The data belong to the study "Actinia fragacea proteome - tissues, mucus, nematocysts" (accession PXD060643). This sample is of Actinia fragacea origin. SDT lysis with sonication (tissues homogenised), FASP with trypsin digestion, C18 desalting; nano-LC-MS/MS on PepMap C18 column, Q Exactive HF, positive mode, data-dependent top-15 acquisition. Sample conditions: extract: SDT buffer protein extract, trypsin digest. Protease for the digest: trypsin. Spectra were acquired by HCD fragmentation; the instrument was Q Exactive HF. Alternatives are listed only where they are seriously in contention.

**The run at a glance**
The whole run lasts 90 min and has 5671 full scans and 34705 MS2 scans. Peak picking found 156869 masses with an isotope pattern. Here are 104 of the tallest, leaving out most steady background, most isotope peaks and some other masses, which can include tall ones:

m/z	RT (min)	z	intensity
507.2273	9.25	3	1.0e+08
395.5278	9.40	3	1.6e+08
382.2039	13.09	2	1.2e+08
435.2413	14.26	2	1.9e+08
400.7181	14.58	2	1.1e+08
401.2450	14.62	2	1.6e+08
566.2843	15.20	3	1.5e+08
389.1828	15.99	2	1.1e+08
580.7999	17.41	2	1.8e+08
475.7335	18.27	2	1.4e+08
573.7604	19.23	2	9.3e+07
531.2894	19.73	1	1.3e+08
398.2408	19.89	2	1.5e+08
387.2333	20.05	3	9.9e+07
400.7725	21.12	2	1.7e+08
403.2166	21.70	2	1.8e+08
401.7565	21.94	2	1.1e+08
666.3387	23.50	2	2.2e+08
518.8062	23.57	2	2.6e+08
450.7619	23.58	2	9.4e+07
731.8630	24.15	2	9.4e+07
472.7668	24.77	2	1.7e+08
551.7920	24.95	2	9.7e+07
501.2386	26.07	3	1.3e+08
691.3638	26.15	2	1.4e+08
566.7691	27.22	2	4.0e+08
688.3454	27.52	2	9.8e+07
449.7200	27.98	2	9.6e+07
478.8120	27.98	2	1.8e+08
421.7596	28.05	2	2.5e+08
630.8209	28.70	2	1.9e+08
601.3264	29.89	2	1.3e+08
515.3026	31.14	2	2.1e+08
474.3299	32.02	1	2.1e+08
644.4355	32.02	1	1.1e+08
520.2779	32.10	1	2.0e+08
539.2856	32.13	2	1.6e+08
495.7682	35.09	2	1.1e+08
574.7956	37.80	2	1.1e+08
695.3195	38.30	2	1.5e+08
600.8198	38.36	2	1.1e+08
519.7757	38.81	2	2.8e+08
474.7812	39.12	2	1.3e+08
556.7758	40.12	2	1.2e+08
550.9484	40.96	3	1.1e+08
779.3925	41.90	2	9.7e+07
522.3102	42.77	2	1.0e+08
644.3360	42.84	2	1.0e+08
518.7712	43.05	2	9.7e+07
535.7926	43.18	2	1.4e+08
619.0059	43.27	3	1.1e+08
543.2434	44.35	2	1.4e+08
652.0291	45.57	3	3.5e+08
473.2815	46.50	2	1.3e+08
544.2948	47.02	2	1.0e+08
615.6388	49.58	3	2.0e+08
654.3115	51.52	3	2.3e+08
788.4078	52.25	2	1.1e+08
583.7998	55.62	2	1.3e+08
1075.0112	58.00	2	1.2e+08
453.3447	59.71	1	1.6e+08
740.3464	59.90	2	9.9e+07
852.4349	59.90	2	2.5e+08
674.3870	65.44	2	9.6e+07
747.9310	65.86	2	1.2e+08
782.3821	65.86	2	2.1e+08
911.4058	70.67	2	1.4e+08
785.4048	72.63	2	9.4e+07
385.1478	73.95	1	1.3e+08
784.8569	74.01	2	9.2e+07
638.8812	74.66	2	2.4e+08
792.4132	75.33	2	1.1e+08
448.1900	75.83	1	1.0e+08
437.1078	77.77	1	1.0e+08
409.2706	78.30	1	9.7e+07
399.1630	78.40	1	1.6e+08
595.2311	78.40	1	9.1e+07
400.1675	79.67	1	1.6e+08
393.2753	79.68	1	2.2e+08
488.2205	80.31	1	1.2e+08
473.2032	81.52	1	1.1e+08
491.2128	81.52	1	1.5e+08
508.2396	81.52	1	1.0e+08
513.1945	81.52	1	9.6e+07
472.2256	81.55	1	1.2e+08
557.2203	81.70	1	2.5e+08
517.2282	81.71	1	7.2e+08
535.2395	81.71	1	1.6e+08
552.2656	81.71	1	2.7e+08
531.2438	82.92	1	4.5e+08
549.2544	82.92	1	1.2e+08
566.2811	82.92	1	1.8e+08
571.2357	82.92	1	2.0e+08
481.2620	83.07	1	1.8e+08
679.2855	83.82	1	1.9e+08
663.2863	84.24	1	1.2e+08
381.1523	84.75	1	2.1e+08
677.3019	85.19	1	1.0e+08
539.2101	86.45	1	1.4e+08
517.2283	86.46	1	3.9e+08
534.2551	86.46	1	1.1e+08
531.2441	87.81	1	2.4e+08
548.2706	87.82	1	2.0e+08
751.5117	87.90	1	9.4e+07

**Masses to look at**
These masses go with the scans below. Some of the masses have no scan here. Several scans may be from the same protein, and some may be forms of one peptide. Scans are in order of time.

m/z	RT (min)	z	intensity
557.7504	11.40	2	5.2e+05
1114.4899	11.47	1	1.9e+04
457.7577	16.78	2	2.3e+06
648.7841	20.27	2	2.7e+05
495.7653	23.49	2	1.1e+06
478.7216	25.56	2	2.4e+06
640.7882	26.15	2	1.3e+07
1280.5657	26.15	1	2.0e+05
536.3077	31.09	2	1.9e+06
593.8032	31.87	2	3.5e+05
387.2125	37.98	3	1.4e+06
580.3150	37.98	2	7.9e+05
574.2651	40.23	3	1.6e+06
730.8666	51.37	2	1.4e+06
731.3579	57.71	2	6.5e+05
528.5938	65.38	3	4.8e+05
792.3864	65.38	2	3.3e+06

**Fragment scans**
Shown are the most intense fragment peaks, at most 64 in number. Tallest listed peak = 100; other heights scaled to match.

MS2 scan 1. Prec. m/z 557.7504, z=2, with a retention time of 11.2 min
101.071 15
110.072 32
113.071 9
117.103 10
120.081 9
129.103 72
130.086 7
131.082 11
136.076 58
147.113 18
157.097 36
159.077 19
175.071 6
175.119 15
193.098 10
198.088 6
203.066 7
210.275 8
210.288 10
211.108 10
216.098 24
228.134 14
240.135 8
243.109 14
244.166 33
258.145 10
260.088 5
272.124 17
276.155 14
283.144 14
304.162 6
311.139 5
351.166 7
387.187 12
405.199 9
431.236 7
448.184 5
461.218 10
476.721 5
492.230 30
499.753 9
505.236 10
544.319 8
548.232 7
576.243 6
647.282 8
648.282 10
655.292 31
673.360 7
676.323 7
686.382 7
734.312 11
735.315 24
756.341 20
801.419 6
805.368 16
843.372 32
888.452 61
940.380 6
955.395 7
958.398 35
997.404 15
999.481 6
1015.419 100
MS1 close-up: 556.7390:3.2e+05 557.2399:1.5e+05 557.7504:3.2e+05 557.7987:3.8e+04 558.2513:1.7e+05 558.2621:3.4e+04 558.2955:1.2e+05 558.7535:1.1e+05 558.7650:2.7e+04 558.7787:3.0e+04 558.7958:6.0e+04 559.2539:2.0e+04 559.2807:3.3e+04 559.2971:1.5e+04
What each peak is: 147.11 = y1, 276.16 = y2, 405.20 = y3, 492.23 = y4, 655.29 = y5, 756.34 = y6, 843.37 = y7, 958.40 = y8, 1015.42 = y9, 157.10 = b2, 272.12 = b3, 130.09 = y1-NH3, 258.15 = y2-H2O, 387.19 = y3-H2O, 940.38 = y8-H2O, 997.40 = y9-H2O, 129.10 = a2, 175.07 = internal DS-CO, 203.07 = internal DS, 260.09 = internal GDS, 136.08 = immonium Y
Candidate: VGDSTYSEEK
Match probability: 99%

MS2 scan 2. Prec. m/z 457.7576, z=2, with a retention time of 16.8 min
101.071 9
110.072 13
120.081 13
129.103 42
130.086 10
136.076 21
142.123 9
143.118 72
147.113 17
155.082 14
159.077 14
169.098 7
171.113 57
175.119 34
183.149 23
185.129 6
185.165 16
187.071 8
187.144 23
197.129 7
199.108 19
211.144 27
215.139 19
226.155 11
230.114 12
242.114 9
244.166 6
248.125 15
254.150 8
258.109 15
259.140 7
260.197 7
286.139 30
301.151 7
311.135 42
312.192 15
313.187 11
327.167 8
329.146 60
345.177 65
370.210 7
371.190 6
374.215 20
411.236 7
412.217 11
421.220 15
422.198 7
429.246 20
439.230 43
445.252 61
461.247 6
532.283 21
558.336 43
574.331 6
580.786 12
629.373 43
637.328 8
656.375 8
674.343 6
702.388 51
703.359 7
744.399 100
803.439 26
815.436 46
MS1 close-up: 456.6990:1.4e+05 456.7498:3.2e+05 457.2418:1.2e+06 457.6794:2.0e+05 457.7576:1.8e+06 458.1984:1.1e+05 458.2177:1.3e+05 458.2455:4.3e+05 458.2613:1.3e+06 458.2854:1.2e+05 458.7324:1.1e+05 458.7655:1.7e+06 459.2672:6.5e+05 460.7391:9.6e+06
What each peak is: 175.12 = y1, 374.22 = y3, 445.25 = y4, 558.34 = y5, 629.37 = y6, 744.40 = y7, 815.44 = y8, 171.11 = b2, 286.14 = b3, 143.12 = a2, 258.11 = internal ADA, 371.19 = internal ADAL, 101.07 = immonium Q
Candidate: VADALAAQR
Match probability: 99%

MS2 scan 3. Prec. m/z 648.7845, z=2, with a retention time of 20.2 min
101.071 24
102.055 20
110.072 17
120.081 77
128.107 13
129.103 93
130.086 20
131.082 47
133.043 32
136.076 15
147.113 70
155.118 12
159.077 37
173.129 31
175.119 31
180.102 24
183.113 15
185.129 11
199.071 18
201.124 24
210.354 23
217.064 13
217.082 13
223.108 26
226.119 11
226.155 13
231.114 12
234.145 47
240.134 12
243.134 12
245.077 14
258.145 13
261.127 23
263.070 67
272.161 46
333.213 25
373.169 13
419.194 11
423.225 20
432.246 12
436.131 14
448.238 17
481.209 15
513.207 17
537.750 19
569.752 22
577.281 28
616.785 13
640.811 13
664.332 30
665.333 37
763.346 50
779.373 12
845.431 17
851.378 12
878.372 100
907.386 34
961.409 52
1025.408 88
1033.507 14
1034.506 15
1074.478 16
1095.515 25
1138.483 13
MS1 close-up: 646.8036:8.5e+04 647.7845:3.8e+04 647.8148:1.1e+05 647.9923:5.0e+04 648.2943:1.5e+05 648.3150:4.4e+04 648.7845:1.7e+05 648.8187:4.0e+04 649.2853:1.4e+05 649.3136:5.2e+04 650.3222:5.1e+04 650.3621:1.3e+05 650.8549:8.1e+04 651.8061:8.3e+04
What each peak is: 147.11 = y1, 234.15 = y2, 333.21 = y3, 448.24 = y4, 577.28 = y5, 763.35 = y7, 878.37 = y8, 1025.41 = y9, 513.21 = y9²⁺, 1138.48 = y10, 569.75 = y10²⁺, 159.08 = b2, 272.16 = b3, 419.19 = b4, 129.10 = y1-H2O, 130.09 = y1-NH3, 373.17 = y7-H2O²⁺, 961.41 = y9-CH4SO, 481.21 = y9-CH4SO²⁺, 537.75 = y10-CH4SO²⁺, 131.08 = a2, 616.79 = parent-CH4SO²⁺, 102.06 = immonium E
Candidate: SAIM[Oxidation]DGEEDVSK
Match probability: 99%

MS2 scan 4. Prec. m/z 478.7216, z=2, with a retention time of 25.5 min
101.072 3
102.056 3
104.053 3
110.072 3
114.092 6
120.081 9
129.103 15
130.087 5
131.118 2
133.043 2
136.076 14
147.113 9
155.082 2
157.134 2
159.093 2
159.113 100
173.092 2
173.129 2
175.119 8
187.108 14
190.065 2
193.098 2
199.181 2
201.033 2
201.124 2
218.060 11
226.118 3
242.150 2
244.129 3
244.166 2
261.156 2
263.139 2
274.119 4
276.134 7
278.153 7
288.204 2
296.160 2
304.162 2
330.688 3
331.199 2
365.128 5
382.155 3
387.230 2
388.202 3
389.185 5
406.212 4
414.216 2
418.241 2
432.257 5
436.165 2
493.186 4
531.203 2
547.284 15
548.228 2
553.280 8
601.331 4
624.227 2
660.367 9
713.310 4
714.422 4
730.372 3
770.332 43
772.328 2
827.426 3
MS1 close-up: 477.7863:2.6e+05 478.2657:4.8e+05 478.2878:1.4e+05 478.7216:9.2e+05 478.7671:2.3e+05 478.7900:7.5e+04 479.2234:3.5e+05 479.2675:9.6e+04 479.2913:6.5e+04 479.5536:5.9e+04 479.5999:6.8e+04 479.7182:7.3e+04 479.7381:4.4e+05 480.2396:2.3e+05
What each peak is: 147.11 = y1, 278.15 = y2, 406.21 = y3, 553.28 = y4, 713.31 = y5, 770.33 = y6, 187.11 = b2, 244.13 = b3, 129.10 = y1-H2O, 130.09 = y1-NH3, 388.20 = y3-H2O, 389.19 = y3-NH3, 226.12 = b3-H2O, 159.11 = a2, 190.07 = internal GC[Carbamidomethyl]-CO, 218.06 = internal GC[Carbamidomethyl], 276.13 = internal FQ, 365.13 = internal GC[Carbamidomethyl]F, 436.17 = internal C[Carbamidomethyl]FQ, 493.19 = internal GC[Carbamidomethyl]FQ, 101.07 = immonium Q, 104.05 = immonium M, 120.08 = immonium F, 133.04 = immonium C(cam)
Candidate: SVGC[Carbamidomethyl]FQMK
Match probability: 99%

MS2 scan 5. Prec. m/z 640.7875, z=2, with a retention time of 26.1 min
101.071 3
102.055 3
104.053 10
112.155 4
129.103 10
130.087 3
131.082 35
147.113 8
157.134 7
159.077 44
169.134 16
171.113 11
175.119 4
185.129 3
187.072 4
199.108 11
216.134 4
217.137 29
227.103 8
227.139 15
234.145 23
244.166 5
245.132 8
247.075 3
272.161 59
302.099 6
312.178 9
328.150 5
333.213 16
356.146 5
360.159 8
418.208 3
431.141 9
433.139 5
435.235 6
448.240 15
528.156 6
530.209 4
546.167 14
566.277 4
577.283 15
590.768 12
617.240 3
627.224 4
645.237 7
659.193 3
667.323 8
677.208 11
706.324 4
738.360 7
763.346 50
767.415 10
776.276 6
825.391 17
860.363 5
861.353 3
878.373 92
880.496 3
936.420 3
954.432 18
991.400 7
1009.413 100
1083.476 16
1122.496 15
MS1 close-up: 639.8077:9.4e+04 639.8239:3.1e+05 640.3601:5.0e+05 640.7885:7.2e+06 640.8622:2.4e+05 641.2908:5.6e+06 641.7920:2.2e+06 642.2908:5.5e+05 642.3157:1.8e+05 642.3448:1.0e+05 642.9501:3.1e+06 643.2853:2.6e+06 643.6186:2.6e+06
Against scan 3, this peptide measures about 15.99 Da lighter. Shared peaks include scan 3's b3, y1, y2, y3, y4, y5, y7 and y8. Shifted by that mass: that scan's y9 to 1009.41, y10 to 1122.50.
What each peak is: 147.11 = y1, 234.15 = y2, 333.21 = y3, 448.24 = y4, 577.28 = y5, 706.32 = y6, 763.35 = y7, 878.37 = y8, 1009.41 = y9, 1122.50 = y10, 159.08 = b2, 272.16 = b3, 129.10 = y1-H2O, 130.09 = y1-NH3, 216.13 = y2-H2O, 860.36 = y8-H2O, 861.35 = y8-NH3, 991.40 = y9-H2O, 131.08 = a2, 244.17 = a3, 157.13 = internal AI-CO, 185.13 = internal AI, 187.07 = internal GE, 217.14 = internal IM-CO, 245.13 = internal IM, 247.08 = internal MD, 302.10 = internal DGE, 360.16 = internal IMD, 431.14 = internal DGEE, 433.14 = internal MDGE, 102.06 = immonium E, 104.05 = immonium M
Candidate: SAIMDGEEDVSK
Match probability: 99%

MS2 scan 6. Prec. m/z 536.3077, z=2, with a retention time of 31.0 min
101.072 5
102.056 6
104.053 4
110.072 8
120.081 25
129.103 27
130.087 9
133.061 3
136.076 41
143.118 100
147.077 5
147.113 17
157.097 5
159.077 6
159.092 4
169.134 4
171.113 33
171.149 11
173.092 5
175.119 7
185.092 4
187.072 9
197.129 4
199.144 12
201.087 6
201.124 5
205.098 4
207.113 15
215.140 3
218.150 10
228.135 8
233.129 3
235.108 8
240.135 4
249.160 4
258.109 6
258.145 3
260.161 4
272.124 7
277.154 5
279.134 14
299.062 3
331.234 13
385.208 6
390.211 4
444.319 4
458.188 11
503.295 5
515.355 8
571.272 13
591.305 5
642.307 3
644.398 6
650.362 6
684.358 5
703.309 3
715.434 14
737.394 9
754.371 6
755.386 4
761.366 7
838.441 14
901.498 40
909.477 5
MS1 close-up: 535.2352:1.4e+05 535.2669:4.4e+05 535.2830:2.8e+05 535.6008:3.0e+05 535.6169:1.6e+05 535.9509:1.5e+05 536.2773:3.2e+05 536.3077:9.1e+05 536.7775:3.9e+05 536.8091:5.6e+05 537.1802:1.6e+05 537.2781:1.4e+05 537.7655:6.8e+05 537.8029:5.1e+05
What each peak is: 147.11 = y1, 218.15 = y2, 331.23 = y3, 444.32 = y4, 515.36 = y5, 644.40 = y6, 715.43 = y7, 901.50 = y9, 171.11 = b2, 228.14 = b3, 129.10 = y1-H2O, 130.09 = y1-NH3, 201.12 = y2-NH3, 143.12 = a2, 157.10 = internal VG, 159.08 = internal GE-CO, 173.09 = internal EA-CO, 187.07 = internal GE, 201.09 = internal EA, 258.11 = internal GEA, 272.12 = internal AEA, 385.21 = internal AEAI, 102.06 = immonium E
Candidate: AVGEAEAIIAK
Match probability: 99%

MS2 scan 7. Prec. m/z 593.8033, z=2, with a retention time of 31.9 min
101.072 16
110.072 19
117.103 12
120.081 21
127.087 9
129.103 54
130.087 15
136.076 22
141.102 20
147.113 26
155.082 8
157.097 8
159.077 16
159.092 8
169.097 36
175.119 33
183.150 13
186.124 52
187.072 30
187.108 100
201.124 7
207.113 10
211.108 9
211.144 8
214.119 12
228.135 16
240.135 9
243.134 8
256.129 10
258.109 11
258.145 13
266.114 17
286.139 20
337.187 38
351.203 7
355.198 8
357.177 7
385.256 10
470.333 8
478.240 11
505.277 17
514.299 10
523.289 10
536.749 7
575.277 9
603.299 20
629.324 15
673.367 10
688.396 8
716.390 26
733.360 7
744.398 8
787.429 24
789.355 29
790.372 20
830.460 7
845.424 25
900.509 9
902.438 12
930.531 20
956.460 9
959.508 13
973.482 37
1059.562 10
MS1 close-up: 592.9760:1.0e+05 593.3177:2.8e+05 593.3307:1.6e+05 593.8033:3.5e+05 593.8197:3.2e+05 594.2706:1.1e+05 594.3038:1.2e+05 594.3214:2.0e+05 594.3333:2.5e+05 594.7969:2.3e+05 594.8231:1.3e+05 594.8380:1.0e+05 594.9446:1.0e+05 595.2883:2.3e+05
What each peak is: 175.12 = y1, 603.30 = y4, 716.39 = y5, 845.42 = y6, 973.48 = y7, 214.12 = b2, 956.46 = y7-NH3, 478.24 = y7-H2O²⁺, 186.12 = a2, 357.18 = internal VQE, 101.07 = immonium Q, 159.09 = immonium W
Candidate: NVQEINWQR
Match probability: 99%

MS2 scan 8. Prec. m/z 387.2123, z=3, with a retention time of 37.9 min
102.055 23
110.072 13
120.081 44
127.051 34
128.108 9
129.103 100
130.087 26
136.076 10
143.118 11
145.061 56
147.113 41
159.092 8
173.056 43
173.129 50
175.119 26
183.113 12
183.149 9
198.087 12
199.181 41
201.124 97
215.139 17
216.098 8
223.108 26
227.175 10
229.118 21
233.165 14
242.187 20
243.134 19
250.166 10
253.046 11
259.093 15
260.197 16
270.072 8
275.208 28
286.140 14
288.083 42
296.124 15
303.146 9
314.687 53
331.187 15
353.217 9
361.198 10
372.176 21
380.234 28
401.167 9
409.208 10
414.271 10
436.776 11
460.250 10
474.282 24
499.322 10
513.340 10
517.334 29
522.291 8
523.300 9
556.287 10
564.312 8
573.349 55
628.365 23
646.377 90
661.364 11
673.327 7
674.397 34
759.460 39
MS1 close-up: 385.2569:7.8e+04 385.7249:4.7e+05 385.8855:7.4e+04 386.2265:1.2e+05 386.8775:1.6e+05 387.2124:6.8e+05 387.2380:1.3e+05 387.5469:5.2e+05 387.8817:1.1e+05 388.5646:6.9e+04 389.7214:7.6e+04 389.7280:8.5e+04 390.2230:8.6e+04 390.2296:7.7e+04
What each peak is: 147.11 = y1, 275.21 = y2, 517.33 = y4, 646.38 = y5, 759.46 = y6, 380.23 = y6²⁺, 436.78 = y7²⁺, 173.06 = b2, 288.08 = b3, 401.17 = b4, 129.10 = y1-H2O, 130.09 = y1-NH3, 499.32 = y4-H2O, 250.17 = y4-H2O²⁺, 628.37 = y5-H2O, 314.69 = y5-H2O²⁺, 270.07 = b3-H2O, 145.06 = a2, 286.14 = internal GDL, 372.18 = internal IEE, 102.06 = immonium E
Candidate: DGDLIEELKK
Match probability: 99%

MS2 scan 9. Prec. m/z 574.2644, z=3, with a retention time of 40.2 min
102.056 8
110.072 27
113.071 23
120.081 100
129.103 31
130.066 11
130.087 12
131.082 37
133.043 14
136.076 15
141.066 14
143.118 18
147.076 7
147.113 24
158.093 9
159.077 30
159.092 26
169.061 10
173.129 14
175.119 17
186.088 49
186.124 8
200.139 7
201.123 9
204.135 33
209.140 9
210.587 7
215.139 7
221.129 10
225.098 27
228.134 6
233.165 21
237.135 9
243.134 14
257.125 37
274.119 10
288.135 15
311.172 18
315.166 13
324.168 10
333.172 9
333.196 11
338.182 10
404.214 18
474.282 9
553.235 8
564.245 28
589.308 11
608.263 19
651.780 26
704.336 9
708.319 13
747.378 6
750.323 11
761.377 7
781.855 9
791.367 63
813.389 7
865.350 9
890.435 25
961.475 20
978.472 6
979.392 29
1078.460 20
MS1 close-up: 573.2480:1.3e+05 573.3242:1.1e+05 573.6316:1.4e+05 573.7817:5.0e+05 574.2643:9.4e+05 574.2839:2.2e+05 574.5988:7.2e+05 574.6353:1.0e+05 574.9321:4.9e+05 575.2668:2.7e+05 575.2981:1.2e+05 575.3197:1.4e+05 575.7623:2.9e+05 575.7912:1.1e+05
What each peak is: 147.11 = y1, 204.14 = y2, 333.17 = y3, 404.21 = y4, 564.25 = y5, 750.32 = y6, 865.35 = y7, 979.39 = y8, 1078.46 = y9, 608.26 = y10²⁺, 651.78 = y11²⁺, 708.32 = y12²⁺, 781.86 = y13²⁺, 159.08 = b2, 129.10 = y1-H2O, 130.09 = y1-NH3, 186.12 = y2-H2O, 315.17 = y3-H2O, 141.07 = b2-H2O, 288.14 = b3-H2O, 131.08 = a2, 173.13 = internal IS-CO, 201.12 = internal IS, 209.14 = internal HV-CO, 225.10 = internal SH, 237.14 = internal HV, 324.17 = internal SHV, 338.18 = internal ISH, 102.06 = immonium E, 110.07 = immonium H, 120.08 = immonium F, 133.04 = immonium C(cam), 159.09 = immonium W
Candidate: GTFISHVNDWC[Carbamidomethyl]AEGK
Match probability: 99%

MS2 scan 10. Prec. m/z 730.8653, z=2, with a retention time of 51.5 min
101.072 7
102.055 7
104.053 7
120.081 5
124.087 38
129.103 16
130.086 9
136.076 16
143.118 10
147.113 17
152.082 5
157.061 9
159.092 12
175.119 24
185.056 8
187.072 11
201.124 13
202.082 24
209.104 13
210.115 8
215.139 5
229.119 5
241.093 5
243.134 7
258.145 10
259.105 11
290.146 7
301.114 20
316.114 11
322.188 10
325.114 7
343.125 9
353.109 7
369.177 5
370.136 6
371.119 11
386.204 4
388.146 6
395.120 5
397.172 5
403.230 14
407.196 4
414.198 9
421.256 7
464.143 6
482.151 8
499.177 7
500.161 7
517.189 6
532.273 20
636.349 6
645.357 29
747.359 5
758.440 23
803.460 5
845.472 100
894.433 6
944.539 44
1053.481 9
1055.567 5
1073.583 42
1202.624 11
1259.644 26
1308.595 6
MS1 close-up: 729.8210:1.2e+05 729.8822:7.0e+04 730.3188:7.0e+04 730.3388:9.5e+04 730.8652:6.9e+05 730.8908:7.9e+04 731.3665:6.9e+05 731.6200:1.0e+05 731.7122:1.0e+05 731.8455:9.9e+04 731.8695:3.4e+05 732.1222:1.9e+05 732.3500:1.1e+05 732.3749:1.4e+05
What each peak is: 175.12 = y1, 290.15 = y2, 403.23 = y3, 532.27 = y4, 645.36 = y5, 758.44 = y6, 845.47 = y7, 944.54 = y8, 1073.58 = y9, 1202.62 = y10, 1259.64 = y11, 202.08 = b2, 259.11 = b3, 388.15 = b4, 517.19 = b5, 386.20 = y3-NH3, 1055.57 = y9-H2O, 185.06 = b2-NH3, 241.09 = b3-H2O, 370.14 = b4-H2O, 371.12 = b4-NH3, 499.18 = b5-H2O, 500.16 = b5-NH3, 187.07 = internal GE, 201.12 = internal SL, 215.14 = internal LE-CO, 229.12 = internal EV, 243.13 = internal LE, 301.11 = internal NGE, 316.11 = internal GEE, 102.06 = immonium E
Candidate: SNGEEVSLLEIDR
Match probability: 99%

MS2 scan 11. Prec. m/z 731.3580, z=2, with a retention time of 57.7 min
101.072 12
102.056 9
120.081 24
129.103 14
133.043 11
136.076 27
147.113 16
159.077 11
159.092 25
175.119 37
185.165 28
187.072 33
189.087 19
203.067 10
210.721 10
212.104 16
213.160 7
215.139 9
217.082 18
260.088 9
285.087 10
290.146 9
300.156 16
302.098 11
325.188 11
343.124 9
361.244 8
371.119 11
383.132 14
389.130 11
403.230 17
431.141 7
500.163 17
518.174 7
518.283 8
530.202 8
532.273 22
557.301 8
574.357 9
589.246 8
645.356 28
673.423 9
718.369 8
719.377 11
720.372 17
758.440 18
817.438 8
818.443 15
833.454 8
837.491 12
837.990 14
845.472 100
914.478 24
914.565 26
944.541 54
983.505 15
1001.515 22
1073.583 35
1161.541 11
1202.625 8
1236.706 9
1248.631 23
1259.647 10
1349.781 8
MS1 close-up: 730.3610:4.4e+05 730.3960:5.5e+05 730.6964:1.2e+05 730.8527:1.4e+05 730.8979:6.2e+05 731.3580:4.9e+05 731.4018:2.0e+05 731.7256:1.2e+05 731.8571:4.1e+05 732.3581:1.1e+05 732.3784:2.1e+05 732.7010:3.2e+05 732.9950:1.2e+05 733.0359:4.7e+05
Against scan 10, this peptide measures about 0.99 Da heavier. Recurring here: scan 10's y4, y5, y6, y7, y8, y9, y10 and y11. Moved by the same mass: that scan's b2 to 203.07, b3 to 260.09, b4 to 389.13, b5 to 518.17.
What each peak is: 175.12 = y1, 290.15 = y2, 403.23 = y3, 532.27 = y4, 645.36 = y5, 758.44 = y6, 845.47 = y7, 944.54 = y8, 1073.58 = y9, 1202.63 = y10, 1259.65 = y11, 203.07 = b2, 260.09 = b3, 389.13 = b4, 518.17 = b5, 371.12 = b4-H2O, 500.16 = b5-H2O, 302.10 = internal N[Deamidated]GE, 431.14 = internal N[Deamidated]GEE, 102.06 = immonium E
Candidate: SN[Deamidated]GEEVSLLEIDR
Match probability: 98%

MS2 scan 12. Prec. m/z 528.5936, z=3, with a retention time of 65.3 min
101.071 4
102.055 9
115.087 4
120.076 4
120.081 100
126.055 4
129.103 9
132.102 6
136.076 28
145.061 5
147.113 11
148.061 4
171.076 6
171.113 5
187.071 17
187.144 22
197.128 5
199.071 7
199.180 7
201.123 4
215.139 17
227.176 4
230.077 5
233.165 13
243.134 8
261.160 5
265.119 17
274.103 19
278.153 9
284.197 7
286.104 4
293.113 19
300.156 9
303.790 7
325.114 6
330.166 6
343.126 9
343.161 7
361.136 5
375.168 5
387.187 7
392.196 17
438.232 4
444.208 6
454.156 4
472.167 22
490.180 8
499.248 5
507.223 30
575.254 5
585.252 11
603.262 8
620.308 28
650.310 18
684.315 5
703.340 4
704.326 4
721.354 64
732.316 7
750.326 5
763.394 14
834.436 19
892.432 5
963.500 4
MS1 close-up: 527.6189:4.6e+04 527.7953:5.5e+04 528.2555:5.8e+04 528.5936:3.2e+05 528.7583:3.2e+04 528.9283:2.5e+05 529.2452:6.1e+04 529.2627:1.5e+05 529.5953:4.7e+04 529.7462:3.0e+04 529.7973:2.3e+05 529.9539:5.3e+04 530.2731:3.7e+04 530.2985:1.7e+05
What each peak is: 147.11 = y1, 278.15 = y2, 392.20 = y3, 507.22 = y4, 620.31 = y5, 721.35 = y6, 834.44 = y7, 361.14 = b4, 490.18 = b5, 603.26 = b6, 750.33 = b7, 129.10 = y1-H2O, 375.17 = y3-NH3, 703.34 = y6-H2O, 704.33 = y6-NH3, 963.50 = y8-H2O, 199.07 = b2-H2O, 286.10 = b3-H2O, 343.13 = b4-H2O, 472.17 = b5-H2O, 585.25 = b6-H2O, 732.32 = b7-H2O, 102.06 = a1, 145.06 = internal SG, 187.07 = internal GE, 187.14 = internal IT-CO, 197.13 = internal IT-H2O, 215.14 = internal IT, 230.08 = internal DN, 233.17 = internal LF-CO, 243.13 = internal EL, 261.16 = internal LF, 274.10 = internal SGE, 300.16 = internal GEL, 330.17 = internal TLD, 343.16 = internal LDN, 387.19 = internal SGEL, 444.21 = internal TLDN, 120.08 = immonium F
Candidate: ESSGELFITLDNMK
Match probability: 99%

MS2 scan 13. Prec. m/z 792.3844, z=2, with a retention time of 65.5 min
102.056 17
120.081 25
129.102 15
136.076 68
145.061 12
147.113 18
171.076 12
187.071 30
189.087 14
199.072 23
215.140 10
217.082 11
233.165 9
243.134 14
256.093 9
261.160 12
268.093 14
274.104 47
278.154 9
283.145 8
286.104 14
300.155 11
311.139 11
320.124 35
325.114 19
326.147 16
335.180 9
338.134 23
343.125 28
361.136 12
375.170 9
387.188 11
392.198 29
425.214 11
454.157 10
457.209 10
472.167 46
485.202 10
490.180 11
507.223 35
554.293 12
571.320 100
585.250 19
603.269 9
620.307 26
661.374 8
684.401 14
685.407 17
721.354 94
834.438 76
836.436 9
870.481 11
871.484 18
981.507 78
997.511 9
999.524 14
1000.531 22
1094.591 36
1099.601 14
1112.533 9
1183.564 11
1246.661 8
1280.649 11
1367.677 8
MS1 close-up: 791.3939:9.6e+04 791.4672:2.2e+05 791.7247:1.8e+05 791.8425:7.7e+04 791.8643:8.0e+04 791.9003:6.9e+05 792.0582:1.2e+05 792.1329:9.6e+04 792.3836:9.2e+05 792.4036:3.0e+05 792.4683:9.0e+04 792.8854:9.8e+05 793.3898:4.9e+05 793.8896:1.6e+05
The same neutral mass as scan 12, at another charge and at about the same time. The peaks in common include that scan's b6, y1, y2, y3, y4, y5, y6 and y7.
What each peak is: 147.11 = y1, 278.15 = y2, 392.20 = y3, 507.22 = y4, 620.31 = y5, 721.35 = y6, 834.44 = y7, 981.51 = y8, 1094.59 = y9, 1280.65 = y11, 1367.68 = y12, 217.08 = b2, 361.14 = b4, 490.18 = b5, 603.27 = b6, 129.10 = y1-H2O, 375.17 = y3-NH3, 199.07 = b2-H2O, 286.10 = b3-H2O, 343.13 = b4-H2O, 472.17 = b5-H2O, 585.25 = b6-H2O, 102.06 = a1, 189.09 = a2, 145.06 = internal SG, 187.07 = internal GE, 215.14 = internal IT, 233.17 = internal LF-CO, 243.13 = internal EL, 256.09 = internal SGE-H2O, 261.16 = internal LF, 274.10 = internal SGE, 300.16 = internal GEL, 387.19 = internal SGEL, 120.08 = immonium F
Candidate: ESSGELFITLDNMK
Match probability: 99%

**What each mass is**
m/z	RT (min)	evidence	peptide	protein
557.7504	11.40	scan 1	VGDSTYSEEK	Uncharacterized protein LOC116308215 (A0A6P8J463)
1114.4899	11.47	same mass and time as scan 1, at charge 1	VGDSTYSEEK	Uncharacterized protein LOC116308215 (A0A6P8J463)
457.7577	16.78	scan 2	VADALAAQR	Stomatin-like protein 2, mitochondrial (A0A6P8IA31)
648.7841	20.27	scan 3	SAIM[Oxidation]DGEEDVSK	Uncharacterized protein LOC116308215 (A0A6P8J463)
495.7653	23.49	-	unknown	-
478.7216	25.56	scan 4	SVGC[Carbamidomethyl]FQMK	Uncharacterized protein LOC116308215 (A0A6P8J463)
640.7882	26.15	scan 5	SAIMDGEEDVSK	Uncharacterized protein LOC116308215 (A0A6P8J463)
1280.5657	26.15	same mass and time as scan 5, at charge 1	SAIMDGEEDVSK	Uncharacterized protein LOC116308215 (A0A6P8J463)
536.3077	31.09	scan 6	AVGEAEAIIAK	Stomatin-like protein 2, mitochondrial (A0A6P8IA31)
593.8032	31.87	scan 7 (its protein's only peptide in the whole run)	NVQEINWQR	Pre-mRNA-splicing factor SPF27 (A0A6P8IZ86) (rests on one peptide)
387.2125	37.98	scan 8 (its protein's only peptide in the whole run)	DGDLIEELKK	Glutaredoxin-related protein 5, mitochondrial (A0A6P8IG27) (rests on one peptide)
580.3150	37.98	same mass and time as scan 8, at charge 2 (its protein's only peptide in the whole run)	DGDLIEELKK	Glutaredoxin-related protein 5, mitochondrial (A0A6P8IG27) (rests on one peptide)
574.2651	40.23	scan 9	GTFISHVNDWC[Carbamidomethyl]AEGK	Uncharacterized protein LOC116308215 (A0A6P8J463)
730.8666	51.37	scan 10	SNGEEVSLLEIDR	Uncharacterized protein LOC116308215 (A0A6P8J463)
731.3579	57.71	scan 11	SN[Deamidated]GEEVSLLEIDR	Uncharacterized protein LOC116308215 (A0A6P8J463)
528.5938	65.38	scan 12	ESSGELFITLDNMK	Uncharacterized protein LOC116308215 (A0A6P8J463)
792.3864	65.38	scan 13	ESSGELFITLDNMK	Uncharacterized protein LOC116308215 (A0A6P8J463)

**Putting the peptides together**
- Scans 1, 3, 4, 5, 9, 10, 11, 12 and 13: 6 peptides of Uncharacterized protein LOC116308215 (LOC116308215, A0A6P8J463, Actinia tenebrosa). These scans cover residues 211-223, 396-418, 429-438, 444-457 and 487-498 of its 579 residues.
- Scans 2 and 6: 2 peptides of Stomatin-like protein 2, mitochondrial (LOC116297468, A0A6P8IA31, Actinia tenebrosa). These scans cover residues 251-261 and 272-280 of its 413 residues.